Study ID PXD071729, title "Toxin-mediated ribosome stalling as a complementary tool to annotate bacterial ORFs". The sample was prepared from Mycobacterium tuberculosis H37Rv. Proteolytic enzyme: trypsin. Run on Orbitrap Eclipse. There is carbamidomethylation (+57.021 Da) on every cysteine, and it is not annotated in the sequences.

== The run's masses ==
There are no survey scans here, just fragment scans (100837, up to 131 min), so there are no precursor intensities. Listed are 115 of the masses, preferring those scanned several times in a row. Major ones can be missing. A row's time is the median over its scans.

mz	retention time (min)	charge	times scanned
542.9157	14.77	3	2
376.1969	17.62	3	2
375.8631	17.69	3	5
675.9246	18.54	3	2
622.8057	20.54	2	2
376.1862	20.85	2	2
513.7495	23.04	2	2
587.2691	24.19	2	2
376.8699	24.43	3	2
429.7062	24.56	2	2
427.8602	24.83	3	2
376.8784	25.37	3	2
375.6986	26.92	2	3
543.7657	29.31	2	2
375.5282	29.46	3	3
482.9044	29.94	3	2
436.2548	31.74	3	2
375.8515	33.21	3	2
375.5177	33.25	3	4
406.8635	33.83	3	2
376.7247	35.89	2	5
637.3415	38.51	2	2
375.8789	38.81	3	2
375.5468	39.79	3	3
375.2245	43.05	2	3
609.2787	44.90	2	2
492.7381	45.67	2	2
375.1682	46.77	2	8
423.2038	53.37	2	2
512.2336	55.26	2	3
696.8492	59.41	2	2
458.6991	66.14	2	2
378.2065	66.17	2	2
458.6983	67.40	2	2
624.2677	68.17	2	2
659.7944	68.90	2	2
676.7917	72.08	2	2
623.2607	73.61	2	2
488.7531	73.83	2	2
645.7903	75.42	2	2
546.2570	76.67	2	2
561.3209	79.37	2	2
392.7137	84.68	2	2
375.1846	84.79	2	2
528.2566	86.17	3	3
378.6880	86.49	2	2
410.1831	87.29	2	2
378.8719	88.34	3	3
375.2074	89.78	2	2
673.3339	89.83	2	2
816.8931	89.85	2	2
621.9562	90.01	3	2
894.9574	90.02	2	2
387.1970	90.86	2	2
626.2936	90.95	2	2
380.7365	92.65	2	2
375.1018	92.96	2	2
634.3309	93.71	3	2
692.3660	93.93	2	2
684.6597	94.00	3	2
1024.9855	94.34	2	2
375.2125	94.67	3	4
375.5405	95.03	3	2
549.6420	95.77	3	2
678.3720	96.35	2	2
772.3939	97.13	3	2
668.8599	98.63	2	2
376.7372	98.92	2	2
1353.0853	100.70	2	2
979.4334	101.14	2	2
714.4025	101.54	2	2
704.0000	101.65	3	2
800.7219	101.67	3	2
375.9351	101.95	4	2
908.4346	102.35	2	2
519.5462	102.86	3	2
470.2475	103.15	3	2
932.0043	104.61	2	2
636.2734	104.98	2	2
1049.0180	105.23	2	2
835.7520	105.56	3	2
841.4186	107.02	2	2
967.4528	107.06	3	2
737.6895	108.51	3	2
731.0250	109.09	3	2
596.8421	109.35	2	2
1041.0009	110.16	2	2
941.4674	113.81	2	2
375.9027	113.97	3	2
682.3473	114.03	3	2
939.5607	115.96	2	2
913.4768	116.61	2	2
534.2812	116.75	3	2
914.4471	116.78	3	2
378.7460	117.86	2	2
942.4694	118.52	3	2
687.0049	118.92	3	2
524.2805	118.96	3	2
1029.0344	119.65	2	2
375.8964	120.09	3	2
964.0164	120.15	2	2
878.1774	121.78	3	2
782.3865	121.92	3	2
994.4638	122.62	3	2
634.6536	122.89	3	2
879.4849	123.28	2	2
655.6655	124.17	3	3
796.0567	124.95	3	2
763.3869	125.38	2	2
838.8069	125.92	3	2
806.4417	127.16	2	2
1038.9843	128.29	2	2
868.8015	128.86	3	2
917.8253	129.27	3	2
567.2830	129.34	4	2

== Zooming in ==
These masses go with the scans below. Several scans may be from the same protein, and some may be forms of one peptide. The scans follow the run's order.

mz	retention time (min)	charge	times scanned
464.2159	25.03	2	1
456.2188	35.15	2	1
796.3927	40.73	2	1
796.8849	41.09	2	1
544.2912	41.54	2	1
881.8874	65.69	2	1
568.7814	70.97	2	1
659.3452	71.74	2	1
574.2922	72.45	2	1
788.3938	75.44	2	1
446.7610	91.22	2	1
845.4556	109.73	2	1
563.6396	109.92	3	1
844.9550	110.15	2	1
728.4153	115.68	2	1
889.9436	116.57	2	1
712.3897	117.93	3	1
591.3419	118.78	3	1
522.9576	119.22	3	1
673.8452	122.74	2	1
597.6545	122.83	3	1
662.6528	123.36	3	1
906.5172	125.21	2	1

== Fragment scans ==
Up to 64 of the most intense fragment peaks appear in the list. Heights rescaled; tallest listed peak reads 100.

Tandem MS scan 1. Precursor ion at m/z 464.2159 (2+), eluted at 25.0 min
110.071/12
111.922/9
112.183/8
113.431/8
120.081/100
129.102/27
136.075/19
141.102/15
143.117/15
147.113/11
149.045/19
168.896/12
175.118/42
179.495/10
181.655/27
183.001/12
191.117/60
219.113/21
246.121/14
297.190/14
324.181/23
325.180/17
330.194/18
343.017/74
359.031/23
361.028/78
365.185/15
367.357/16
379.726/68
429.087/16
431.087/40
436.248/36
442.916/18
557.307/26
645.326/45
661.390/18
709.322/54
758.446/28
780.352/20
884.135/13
Putative peptide: FASDAAM(ox)AK 99%
Annotation:
  120.081 imm. F
  191.117 a2
  709.322 y7
  129.102 y1-18
  219.113 b2
  780.352 y8
  365.185 y3
  147.113 y1

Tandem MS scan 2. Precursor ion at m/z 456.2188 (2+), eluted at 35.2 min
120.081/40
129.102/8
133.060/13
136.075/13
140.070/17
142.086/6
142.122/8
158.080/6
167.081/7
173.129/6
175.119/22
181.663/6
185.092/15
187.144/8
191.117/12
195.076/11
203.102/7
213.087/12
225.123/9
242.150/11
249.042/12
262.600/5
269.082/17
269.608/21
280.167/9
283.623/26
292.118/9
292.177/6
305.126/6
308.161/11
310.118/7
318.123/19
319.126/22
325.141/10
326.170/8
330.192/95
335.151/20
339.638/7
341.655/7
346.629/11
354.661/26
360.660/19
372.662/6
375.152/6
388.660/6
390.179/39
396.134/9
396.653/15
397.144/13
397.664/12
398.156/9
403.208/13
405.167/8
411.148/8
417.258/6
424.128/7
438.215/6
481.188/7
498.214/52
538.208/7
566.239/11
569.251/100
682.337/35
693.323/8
Putative peptide: FASDAAMAK 60%
Annotation:
  120.081 imm. F
  403.208 y4-17
  191.117 a2
  693.323 y7
  129.102 y1-18

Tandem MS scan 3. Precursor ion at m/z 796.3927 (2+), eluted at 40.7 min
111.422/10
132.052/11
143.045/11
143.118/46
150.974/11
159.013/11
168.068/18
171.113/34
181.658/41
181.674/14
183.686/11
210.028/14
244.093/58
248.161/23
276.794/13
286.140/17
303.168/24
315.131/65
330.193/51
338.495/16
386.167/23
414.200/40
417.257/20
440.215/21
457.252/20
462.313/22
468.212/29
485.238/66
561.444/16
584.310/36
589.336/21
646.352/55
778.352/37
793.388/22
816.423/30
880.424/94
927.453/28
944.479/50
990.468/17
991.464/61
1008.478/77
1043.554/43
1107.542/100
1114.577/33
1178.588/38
Putative peptide: AVDQAVQSM(ox)GGNGLTK 99%
Annotation:
  1107.542 y11
  880.424 y9
  1008.478 y10
  485.238 b5
  315.131 internal-DQA
  991.464 y10-17
  244.093 internal-DQ
  646.352 y7
  944.479 y10-64
  143.118 a2
  1043.554 y11-64
  414.200 b4
  1178.588 y12
  584.310 b6
  171.113 b2
  816.423 y9-64
  468.212 b5-17
  248.161 y2
  793.388 y8
  589.336 y6
  286.140 b3
  990.468 y10-18

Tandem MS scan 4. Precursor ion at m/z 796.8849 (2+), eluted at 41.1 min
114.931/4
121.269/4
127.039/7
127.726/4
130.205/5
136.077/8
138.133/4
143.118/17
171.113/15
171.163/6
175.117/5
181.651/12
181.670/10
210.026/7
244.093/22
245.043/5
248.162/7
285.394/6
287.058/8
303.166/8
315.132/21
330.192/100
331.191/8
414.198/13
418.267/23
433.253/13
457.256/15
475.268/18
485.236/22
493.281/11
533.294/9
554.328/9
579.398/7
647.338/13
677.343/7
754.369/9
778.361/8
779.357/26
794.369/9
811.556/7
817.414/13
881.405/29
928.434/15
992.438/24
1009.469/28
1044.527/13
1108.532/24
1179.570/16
Relative to scan 3, the neutral mass is about 0.98 Da heavier. Shared peaks include scan 3's b2, b4, b5 and y2. Shifted by that mass: scan 3's y7 to 647.338, y8 to 794.369, y9 to 881.405, y10 to 1009.469, y11 to 1108.532.
Putative peptide: AVDQAVQSM(ox)GGN(deam)GLTK 99%
Annotation:
  881.405 y9
  1009.469 y10
  1108.532 y11
  992.438 y10-17
  418.267 y4
  485.236 b5
  315.132 internal-DQA
  143.118 a2
  1179.570 y12
  171.113 b2
  414.198 b4
  647.338 y7
  794.369 y8
  533.294 y5
  248.162 y2

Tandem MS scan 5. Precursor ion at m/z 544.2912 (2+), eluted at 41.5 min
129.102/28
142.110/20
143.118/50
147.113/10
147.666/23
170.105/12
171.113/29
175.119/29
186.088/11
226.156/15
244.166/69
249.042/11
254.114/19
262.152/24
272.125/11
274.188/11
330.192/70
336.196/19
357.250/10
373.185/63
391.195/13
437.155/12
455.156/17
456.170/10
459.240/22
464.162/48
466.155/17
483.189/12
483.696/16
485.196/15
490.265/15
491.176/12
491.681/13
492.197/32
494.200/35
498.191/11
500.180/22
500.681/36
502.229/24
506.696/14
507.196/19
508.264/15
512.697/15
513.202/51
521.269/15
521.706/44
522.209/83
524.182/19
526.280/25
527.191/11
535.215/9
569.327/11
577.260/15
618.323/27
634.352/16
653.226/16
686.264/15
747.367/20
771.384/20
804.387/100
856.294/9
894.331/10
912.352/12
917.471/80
Putative peptide: AVLGEQSEVR 99%
Annotation:
  804.387 y7
  917.471 y8
  143.118 a2
  175.119 y1
  171.113 b2
  618.323 y5
  459.240 y8(2+)
  747.367 y6
  490.265 y4
  274.188 y2

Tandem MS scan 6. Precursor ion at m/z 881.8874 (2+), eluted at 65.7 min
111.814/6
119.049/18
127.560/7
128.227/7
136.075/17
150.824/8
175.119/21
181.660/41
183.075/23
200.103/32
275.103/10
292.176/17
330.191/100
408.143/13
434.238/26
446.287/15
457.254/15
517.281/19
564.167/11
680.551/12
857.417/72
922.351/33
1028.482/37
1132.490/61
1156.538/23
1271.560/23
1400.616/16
Putative peptide: AQYEDQGNPYYSTAR 99%
Annotation:
  857.417 y7
  1028.482 y9
  200.103 b2
  434.238 y4
  1271.560 y11
  183.075 b2-17
  1156.538 y10
  175.119 y1
  136.075 imm. Y
  1400.616 y12
  408.143 internal-YED

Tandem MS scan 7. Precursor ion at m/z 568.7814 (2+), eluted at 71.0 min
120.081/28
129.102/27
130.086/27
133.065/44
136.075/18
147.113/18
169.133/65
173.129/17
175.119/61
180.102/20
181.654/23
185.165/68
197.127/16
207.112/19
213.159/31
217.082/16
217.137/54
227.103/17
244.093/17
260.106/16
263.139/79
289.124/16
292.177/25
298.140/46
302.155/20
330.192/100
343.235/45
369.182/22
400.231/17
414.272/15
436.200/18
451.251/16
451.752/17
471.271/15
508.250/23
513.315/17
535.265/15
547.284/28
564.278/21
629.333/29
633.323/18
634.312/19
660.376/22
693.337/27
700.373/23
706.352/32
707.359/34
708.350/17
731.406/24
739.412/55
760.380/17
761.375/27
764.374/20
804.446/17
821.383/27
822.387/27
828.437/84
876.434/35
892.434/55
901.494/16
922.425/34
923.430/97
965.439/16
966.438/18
Putative peptide: IMGAASAVGM(ox)GR 90%
Annotation:
  828.437 y10-64
  175.119 y1
  892.434 y10
  217.137 a2
  693.337 y7
  700.373 y8-64
  302.155 b3
  764.374 y8
  436.200 y4
  471.271 y5-64
  535.265 y5

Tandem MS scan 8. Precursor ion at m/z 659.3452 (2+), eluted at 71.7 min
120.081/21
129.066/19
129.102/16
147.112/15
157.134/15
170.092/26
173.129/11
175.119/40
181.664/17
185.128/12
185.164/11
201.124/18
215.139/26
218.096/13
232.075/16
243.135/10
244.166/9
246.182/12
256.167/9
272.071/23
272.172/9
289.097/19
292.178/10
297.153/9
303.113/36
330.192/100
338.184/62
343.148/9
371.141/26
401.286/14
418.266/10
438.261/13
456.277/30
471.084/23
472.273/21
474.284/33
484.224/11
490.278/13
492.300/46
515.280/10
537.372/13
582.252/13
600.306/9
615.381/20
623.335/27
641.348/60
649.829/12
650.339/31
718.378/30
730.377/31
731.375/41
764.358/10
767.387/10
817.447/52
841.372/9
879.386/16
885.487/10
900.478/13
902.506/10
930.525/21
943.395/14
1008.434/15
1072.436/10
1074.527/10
Putative peptide: QCVIVANDATVK 99%
Annotation:
  817.447 y8
  650.339 prec-18(2+)
  718.378 y7
  371.141 b3-17
  272.071 b2-17
  930.525 y9
  289.097 b2
  129.102 y1-18
  147.112 y1
  246.182 y2
  484.224 b4-17
  418.266 y4
  515.280 y5-18
  767.387 b7-18

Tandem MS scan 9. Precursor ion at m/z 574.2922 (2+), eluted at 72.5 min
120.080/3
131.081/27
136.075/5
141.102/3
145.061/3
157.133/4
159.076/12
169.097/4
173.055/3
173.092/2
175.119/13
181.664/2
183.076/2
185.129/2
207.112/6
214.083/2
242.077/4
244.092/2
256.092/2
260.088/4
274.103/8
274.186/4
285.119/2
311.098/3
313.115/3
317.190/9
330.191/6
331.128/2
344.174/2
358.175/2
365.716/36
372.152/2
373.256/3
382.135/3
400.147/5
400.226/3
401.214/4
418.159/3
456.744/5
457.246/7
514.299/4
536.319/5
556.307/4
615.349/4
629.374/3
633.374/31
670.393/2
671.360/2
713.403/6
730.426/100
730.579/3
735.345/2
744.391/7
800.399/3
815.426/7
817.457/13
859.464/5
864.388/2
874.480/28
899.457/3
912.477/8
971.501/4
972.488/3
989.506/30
Putative peptide: SADGSPPYVVR 99%
Annotation:
  730.426 y6
  365.716 y6(2+)
  633.374 y5
  989.506 y9
  874.480 y8
  131.081 a2
  817.457 y7
  175.119 y1
  159.076 b2
  317.190 y5(2+)
  274.103 b3
  457.246 internal-PPYV
  713.403 y6-17
  400.147 b5-18
  136.075 imm. Y
  536.319 y4
  242.077 internal-DGS-18
  971.501 y9-18
  260.088 internal-DGS
  274.186 y2
  173.055 internal-DG
  373.256 y3
  400.226 y7-18(2+)
  313.115 b4-18
  145.061 internal-GS
  418.159 b5
  256.092 b3-18
  358.175 internal-PPY
  331.128 b4
  244.092 internal-ADG
Probable co-eluting peptide: AYPAETLPER, 2+, precursor 573.79. Ions: y3 401.214, y4 514.299, y5 615.349, y6 744.391, y7 815.426, y8 912.477

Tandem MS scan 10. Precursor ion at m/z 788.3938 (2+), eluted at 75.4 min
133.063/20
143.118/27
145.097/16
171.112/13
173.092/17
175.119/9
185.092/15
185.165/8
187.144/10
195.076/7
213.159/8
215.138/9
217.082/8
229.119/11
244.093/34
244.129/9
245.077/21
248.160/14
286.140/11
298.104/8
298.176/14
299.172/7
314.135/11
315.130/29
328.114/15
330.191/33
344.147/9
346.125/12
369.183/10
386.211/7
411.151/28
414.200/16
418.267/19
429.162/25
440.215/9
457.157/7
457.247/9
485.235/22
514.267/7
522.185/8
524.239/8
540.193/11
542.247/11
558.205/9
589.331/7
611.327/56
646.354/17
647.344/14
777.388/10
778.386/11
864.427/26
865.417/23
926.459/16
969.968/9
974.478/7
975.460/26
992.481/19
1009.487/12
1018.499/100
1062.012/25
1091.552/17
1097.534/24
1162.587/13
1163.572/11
Against scan 3, this peptide measures about 16.00 Da lighter. The peaks in common include scan 3's b2, b3, b4, b5, y2, y6 and y7. Moved by the same mass: that scan's y8 to 777.388, y9 to 864.427, y10 to 992.481, y11 to 1091.552, y12 to 1162.587.
Putative peptide: AVDQAVQSMGGNGLTK 99%
Annotation:
  315.130 internal-DQA
  143.118 a2
  864.427 y9
  975.460 y10-17
  485.235 b5
  992.481 y10
  418.267 y4
  646.354 y7
  1091.552 y11
  414.200 b4
  248.160 y2
  171.112 b2
  1162.587 y12
  286.140 b3
  777.388 y8
  299.172 internal-QAV
  589.331 y6
  974.478 y10-18

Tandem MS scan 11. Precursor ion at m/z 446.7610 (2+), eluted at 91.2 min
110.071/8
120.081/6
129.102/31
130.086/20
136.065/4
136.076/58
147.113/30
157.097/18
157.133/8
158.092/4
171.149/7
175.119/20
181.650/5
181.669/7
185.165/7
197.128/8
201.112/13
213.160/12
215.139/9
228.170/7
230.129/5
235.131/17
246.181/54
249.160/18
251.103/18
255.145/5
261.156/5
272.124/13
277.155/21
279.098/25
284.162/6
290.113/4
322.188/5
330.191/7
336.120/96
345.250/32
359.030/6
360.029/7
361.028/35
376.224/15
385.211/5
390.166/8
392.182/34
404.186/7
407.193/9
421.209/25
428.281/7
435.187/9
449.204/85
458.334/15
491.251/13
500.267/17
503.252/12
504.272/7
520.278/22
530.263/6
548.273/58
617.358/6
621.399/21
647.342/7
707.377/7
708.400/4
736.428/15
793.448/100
Putative peptide: VGDYLVVK 99%
Annotation:
  793.448 y7
  336.120 internal-GDY
  449.204 internal-GDYL
  136.076 imm. Y
  548.273 b5
  246.181 y2
  392.182 internal-DYL
  345.250 y3
  129.102 a2
  147.113 y1
  279.098 internal-DY
  520.278 a5
  621.399 y5
  277.155 internal-YL
  130.086 y1-17
  249.160 internal-YL-28
  251.103 internal-DY-28
  157.097 b2
  458.334 y4
  736.428 y6
  376.224 internal-YLV
  491.251 internal-DYLV
  272.124 b3
  213.160 internal-LV
  407.193 a4
  435.187 b4
  647.342 b6
  228.170 y2-18
  185.165 internal-LV-28
  530.263 b5-18

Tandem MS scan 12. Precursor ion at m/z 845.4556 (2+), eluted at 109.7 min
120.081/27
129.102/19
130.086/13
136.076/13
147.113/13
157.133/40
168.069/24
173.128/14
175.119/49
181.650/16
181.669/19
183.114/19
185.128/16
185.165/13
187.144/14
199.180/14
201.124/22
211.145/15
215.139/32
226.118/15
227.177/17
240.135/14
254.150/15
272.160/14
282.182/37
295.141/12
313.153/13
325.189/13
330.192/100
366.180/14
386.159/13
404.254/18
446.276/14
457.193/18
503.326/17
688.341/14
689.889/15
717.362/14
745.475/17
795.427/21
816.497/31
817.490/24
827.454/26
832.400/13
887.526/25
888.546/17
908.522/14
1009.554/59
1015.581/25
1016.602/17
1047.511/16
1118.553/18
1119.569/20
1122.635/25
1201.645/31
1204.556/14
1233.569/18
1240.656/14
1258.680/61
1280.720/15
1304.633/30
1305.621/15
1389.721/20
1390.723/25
Putative peptide: ISVMGGEQAASVLATVR as its M+1 isotope 99%
Annotation:
  1258.680 y13
  175.119 y1
  282.182 b3-18
  1201.645 y12
  816.497 y8
  887.526 y9
  1390.723 y14 isotope
  1015.581 y10
  201.124 b2
  1389.721 y14
  183.114 b2-18
  254.150 internal-ATV-18
  173.128 a2
  272.160 internal-ATV
  1240.656 y13-18
  446.276 y4

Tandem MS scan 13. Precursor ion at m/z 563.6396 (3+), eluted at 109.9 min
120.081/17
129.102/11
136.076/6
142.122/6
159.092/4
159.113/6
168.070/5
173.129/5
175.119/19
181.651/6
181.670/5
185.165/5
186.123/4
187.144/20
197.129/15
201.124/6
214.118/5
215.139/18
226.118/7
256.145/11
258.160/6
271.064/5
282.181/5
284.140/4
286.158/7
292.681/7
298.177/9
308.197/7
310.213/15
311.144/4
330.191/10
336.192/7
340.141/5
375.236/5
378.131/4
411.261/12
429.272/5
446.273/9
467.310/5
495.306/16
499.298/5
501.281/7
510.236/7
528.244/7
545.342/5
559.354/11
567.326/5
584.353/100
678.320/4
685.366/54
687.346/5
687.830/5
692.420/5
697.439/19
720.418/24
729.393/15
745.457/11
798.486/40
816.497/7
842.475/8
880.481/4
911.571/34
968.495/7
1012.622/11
Putative peptide: ISVMGGEQAASVLATVR 90%
Annotation:
  798.486 y8-18
  175.119 y1
  559.354 y5
  745.457 y7
  446.273 y4
  816.497 y8
  201.124 b2
  282.181 b3-18
  173.129 a2
  499.298 y10-18(2+)
  375.236 y3
Probable co-eluting peptide: ITLTLPAIQR, 2+, precursor 563.35. Ions: b2 215.139, b4 429.272, y5 584.353, y6 697.439, y8 911.571, y9 1012.622

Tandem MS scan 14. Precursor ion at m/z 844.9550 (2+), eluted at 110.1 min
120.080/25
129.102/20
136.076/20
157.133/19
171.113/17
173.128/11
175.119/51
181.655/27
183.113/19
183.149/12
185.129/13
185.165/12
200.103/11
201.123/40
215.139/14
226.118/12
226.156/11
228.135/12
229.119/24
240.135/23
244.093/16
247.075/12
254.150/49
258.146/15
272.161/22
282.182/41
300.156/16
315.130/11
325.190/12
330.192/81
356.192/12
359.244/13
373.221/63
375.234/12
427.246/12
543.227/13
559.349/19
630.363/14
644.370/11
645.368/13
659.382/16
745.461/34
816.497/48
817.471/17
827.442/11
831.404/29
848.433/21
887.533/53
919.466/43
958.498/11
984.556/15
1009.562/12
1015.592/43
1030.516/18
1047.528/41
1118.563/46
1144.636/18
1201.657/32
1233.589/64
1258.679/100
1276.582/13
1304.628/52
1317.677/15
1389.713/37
Same neutral mass as scan 13, at another charge and at about the same time. The peaks in common include scan 13's b2, y1, y3, y7 and y8.
Putative peptide: ISVMGGEQAASVLATVR 99%
Annotation:
  1258.679 y13
  887.533 y9
  175.119 y1
  254.150 internal-ATV-18
  816.497 y8
  1015.592 y10
  282.182 b3-18
  201.123 b2
  1389.713 y14
  745.461 y7
  1201.657 y12
  240.135 internal-ASV-18
  272.161 internal-ATV
  183.113 b2-18
  1144.636 y11
  244.093 internal-GGE
  258.146 internal-ASV
  375.234 y3
  173.128 a2
  315.130 internal-GEQ

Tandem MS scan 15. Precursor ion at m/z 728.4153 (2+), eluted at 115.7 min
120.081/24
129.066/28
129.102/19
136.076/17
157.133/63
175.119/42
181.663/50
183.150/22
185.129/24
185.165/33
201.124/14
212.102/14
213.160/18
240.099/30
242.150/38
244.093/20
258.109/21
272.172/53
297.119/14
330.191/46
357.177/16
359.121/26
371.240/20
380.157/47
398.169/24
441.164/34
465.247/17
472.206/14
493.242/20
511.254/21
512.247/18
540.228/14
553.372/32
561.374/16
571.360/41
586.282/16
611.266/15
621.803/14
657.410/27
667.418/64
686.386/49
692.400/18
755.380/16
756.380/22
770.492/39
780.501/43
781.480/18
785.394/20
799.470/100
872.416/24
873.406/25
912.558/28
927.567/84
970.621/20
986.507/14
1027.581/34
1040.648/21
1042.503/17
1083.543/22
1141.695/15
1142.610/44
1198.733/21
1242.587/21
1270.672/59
Putative peptide: EQGTIFLGGPPLVK 99%
Annotation:
  927.567 y9
  667.418 y7
  780.501 y8
  571.360 y11(2+)
  553.372 y5
  240.099 b2-18
  398.169 b4-18
  120.081 imm. F
  1198.733 y12
  511.254 b5-18
  258.109 b2
  1040.648 y10
  129.102 y1-18
  1141.695 y11
  297.119 b3-18
  212.102 internal-GGP

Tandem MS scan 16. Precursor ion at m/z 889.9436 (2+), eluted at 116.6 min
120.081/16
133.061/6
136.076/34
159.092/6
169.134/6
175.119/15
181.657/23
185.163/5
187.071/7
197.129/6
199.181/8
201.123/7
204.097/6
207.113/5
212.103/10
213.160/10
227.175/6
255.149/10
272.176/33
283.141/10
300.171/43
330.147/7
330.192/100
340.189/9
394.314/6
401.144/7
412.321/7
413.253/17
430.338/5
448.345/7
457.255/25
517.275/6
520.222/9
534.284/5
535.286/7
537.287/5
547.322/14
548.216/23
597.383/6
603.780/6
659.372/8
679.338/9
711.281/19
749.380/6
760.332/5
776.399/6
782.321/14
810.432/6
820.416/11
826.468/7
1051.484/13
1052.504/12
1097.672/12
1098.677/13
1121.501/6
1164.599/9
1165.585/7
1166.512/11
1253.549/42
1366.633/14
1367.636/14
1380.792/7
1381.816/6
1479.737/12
Putative peptide: WLLISDCAASDVTATR 99%
Annotation:
  300.171 b2
  1253.549 y12
  272.176 a2
  413.253 b3
  175.119 y1
  1367.636 y13 isotope
  1366.633 y13
  547.322 y5
  1051.484 y10
  820.416 y8
  1166.512 y11
  159.092 imm. W
  749.380 y7

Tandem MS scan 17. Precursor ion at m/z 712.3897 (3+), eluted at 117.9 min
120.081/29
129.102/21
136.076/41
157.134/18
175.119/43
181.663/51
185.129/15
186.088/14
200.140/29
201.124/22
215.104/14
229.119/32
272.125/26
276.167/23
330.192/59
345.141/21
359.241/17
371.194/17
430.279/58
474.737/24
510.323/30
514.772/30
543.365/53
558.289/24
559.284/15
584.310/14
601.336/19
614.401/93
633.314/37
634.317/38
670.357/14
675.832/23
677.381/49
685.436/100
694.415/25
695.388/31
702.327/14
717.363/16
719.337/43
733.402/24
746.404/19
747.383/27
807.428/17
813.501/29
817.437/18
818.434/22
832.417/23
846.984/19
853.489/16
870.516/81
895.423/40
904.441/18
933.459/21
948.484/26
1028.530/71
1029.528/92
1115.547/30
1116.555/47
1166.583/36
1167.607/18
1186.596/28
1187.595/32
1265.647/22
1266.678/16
Putative peptide: AGDTVLIHSGTGGVGQAAIAIAR 99%
Annotation:
  685.436 y7
  614.401 y6
  870.516 y9
  430.279 y4
  543.365 y5
  175.119 y1
  1166.583 b13
  813.501 y8
  733.402 y16(2+)
  1265.647 b14
  345.141 b4
  359.241 y3
  807.428 b8
  717.363 b16-17(2+)
  853.489 y9-17
Probable co-eluting peptide: LDVDGVVSYASPNALSAYHR, 3+, precursor 712.02. Ions: b2 229.119, y5 633.314, y7 817.437, y9 1028.530, y11 1186.596

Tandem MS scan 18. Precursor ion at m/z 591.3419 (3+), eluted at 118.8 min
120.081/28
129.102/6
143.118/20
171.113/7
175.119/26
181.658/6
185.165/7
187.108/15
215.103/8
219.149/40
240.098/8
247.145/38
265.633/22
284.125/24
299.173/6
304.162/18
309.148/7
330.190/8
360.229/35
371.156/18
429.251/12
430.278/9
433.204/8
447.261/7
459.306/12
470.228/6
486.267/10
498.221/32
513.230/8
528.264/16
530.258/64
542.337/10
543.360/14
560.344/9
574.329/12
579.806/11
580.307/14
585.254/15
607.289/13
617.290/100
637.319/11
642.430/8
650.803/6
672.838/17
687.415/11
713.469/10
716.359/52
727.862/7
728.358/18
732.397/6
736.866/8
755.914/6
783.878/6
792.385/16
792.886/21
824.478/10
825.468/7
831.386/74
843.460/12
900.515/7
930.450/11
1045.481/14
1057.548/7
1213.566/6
Putative peptide: VFISGIDQAQAVLVVGR 98%
Annotation:
  219.149 a2
  247.145 b2
  360.229 b3
  120.081 imm. F
  175.119 y1
  543.360 y5
  429.251 b4-18
  486.267 b5-18
  713.469 y7
  430.278 y4
  642.430 y6
  447.261 b4
  299.173 internal-QAV
  732.397 b7
Probable co-eluting peptide: VFLLSPADVDVSPEER, 3+, precursor 591.64. Ions: y2 304.162, y3 433.204, y4 530.258, b5 560.344, y5 617.290, y6 716.359, y7 831.386, b8 843.460, y8 930.450, y9 1045.481, y11 1213.566

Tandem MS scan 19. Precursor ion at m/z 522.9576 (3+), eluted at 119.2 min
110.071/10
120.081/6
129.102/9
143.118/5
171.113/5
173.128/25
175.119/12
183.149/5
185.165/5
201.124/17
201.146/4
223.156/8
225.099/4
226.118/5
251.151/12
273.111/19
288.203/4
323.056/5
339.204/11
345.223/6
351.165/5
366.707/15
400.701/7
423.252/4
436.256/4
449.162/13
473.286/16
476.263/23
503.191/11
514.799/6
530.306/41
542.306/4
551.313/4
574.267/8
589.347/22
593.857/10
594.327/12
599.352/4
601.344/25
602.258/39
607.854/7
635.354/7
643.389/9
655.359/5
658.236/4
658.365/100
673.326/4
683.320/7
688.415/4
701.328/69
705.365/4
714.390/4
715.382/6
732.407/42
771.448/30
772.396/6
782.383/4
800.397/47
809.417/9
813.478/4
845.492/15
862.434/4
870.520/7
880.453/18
Putative peptide: no reliable match

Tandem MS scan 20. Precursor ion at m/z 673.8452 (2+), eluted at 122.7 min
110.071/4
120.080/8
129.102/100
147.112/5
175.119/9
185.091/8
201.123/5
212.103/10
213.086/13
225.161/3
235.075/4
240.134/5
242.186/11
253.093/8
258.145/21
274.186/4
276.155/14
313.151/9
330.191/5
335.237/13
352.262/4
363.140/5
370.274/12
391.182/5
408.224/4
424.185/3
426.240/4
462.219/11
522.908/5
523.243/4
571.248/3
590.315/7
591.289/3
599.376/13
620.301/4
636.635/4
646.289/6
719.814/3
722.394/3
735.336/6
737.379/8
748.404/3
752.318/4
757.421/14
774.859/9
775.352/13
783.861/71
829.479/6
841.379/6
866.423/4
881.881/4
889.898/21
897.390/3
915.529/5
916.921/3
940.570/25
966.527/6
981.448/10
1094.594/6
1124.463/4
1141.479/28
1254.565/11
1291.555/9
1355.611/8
Putative peptide: HDQHAEIIEVR 90%
Annotation:
  175.119 y1
  253.093 b2
  829.479 y7
  966.527 y8
  1094.594 y9
  363.140 b3-18
  274.186 y2
  110.071 imm. H

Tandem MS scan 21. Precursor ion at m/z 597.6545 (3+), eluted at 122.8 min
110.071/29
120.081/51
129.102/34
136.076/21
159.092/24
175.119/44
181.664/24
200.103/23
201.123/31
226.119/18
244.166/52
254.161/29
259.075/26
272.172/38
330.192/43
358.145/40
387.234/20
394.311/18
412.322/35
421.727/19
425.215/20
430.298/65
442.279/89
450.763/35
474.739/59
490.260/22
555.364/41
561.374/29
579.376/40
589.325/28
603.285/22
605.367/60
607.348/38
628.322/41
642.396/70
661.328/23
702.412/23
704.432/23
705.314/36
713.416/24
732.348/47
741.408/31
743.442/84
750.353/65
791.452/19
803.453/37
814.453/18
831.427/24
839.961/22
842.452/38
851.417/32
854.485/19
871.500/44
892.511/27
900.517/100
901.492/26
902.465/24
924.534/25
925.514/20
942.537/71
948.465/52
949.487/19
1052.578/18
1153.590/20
Putative peptide: EM(ox)VLNFVAQTSLGLPR 99%
Annotation:
  442.279 y4
  743.442 y7
  942.537 y9
  642.396 y6
  750.353 b6
  120.081 imm. F
  732.348 b6-18
  871.500 y8
  175.119 y1
  555.364 y5
  358.145 b3-18
  272.172 y2
  254.161 y2-18
  259.075 b2-18
  924.534 y9-18
  603.285 b5
  925.514 y9-17
  854.485 y8-17

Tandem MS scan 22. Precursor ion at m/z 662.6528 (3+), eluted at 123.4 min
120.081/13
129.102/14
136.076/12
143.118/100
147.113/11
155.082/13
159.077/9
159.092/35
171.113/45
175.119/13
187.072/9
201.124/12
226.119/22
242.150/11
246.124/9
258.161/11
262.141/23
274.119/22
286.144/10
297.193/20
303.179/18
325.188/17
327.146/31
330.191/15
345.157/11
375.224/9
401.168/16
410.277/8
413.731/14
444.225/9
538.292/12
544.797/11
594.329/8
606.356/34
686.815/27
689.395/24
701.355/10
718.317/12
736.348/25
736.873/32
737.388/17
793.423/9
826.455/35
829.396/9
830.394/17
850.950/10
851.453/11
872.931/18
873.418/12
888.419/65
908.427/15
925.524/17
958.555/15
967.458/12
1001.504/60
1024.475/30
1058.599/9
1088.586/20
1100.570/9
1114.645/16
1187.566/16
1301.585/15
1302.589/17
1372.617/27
Putative peptide: AVASWVANYGHEYYLDK 99%
Annotation:
  143.118 a2
  171.113 b2
  159.092 imm. W
  327.146 internal-ASW-18
  1024.475 y8
  686.815 y11(2+)
  1372.617 y11
  736.348 y12(2+)
  262.141 y2
  1302.589 y10 isotope
  830.394 y6
  1301.585 y10
  908.427 y15(2+)
  129.102 y1-18
  136.076 imm. Y
  538.292 y4
  967.458 y7
  147.113 y1
  242.150 b3
  345.157 internal-ASW
  701.355 y5
  829.396 y13(2+)
  375.224 y3
  444.225 internal-VASW
Probable co-eluting peptide: ADVDLGDIVYVHGAVISSR, 3+, precursor 662.68. Ions: y1 175.119, b2 187.072, b4 401.168, y7 689.395, y8 826.455, y9 925.524, y10 1088.586

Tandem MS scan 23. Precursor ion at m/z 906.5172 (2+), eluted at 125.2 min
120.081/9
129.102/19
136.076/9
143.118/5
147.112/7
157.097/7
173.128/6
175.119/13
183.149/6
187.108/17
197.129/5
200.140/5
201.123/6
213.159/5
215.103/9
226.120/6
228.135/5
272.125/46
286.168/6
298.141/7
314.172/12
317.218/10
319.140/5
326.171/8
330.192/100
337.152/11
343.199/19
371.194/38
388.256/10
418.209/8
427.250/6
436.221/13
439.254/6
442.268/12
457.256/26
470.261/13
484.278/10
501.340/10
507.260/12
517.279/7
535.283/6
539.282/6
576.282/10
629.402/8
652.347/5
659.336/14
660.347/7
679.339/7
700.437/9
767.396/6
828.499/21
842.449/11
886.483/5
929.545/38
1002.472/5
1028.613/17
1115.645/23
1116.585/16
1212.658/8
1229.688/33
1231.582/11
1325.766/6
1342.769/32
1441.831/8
Putative peptide: GVDVVLNSVTGAAQLAGLK 99%
Annotation:
  272.125 b3
  929.545 y10
  371.194 b4
  1229.688 y13
  1342.769 y14
  1115.645 y12
  828.499 y9
  129.102 a2
  343.199 a4
  187.108 internal-SV
  1028.613 y11
  470.261 b5
  314.172 internal-VDV
  442.268 a5
  388.256 y4
  501.340 y5
  317.218 y3
  700.437 y7
  215.103 internal-VD
  1212.658 y13-17
  629.402 y6
  1441.831 y15
  147.112 y1
  157.097 b2
  767.396 b8-17
  173.128 internal-VT-28
  201.123 internal-VT
  228.135 internal-LN
  213.159 internal-VL
  200.140 internal-LN-28

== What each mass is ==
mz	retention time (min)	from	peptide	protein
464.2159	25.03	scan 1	FASDAAM(ox)AK	Probable oxidoreductase (O33177)
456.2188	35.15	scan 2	FASDAAMAK (uncertain)	Probable oxidoreductase (O33177), if the peptide is right
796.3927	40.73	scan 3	AVDQAVQSM(ox)GGNGLTK	fadE12
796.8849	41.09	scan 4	AVDQAVQSM(ox)GGN(deam)GLTK	fadE12
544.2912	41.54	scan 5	AVLGEQSEVR	pks2
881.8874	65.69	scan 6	AQYEDQGNPYYSTAR	accD1
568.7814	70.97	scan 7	IMGAASAVGM(ox)GR	fadE12
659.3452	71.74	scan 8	QCVIVANDATVK	accD1
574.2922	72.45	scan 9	SADGSPPYVVR	Rv2302
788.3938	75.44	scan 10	AVDQAVQSMGGNGLTK	fadE12
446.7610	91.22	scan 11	VGDYLVVK	Rv2302
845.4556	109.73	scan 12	ISVMGGEQAASVLATVR as its M+1 isotope	accD1
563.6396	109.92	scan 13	ISVMGGEQAASVLATVR	accD1
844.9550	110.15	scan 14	ISVMGGEQAASVLATVR	accD1
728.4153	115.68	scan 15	EQGTIFLGGPPLVK	accD1
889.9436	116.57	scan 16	WLLISDCAASDVTATR	pks2
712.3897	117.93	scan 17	AGDTVLIHSGTGGVGQAAIAIAR	pks2
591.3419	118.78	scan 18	VFISGIDQAQAVLVVGR	fadE12
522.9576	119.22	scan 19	not assigned	-
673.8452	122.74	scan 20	HDQHAEIIEVR	Rv2302
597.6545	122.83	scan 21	EM(ox)VLNFVAQTSLGLPR	fadE12
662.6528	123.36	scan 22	AVASWVANYGHEYYLDK	fadE12
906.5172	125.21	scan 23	GVDVVLNSVTGAAQLAGLK	pks2

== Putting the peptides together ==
- Scans 3, 4, 7, 10, 18, 21 and 22: 5 peptides of Acyl-CoA dehydrogenase FadE12 (fadE12, P9WQG3). These scans cover residues 18-34, 157-173, 246-257, 334-349 and 371-386 of its 388 residues.
- Scans 5, 16, 17 and 23: 4 peptides of Phthioceranic/hydroxyphthioceranic acid synthase (pks2, P9WQE9). These scans cover residues 970-979, 1228-1243, 1565-1587 and 1634-1652 of its 2126 residues.
- Scans 6, 8, 12, 13, 14 and 15: 4 peptides of Biotin-dependent 3-methylcrotonyl-coenzyme A carboxylase beta1 subunit (accD1, I6YDK7). These scans cover residues 96-107, 201-214, 436-452 and 477-491 of its 529 residues.
- Scans 9, 11 and 20: 3 peptides of Uncharacterized protein Rv2302 (Rv2302, P9WLD5). These scans cover residues 5-12 and 19-40 of its 80 residues.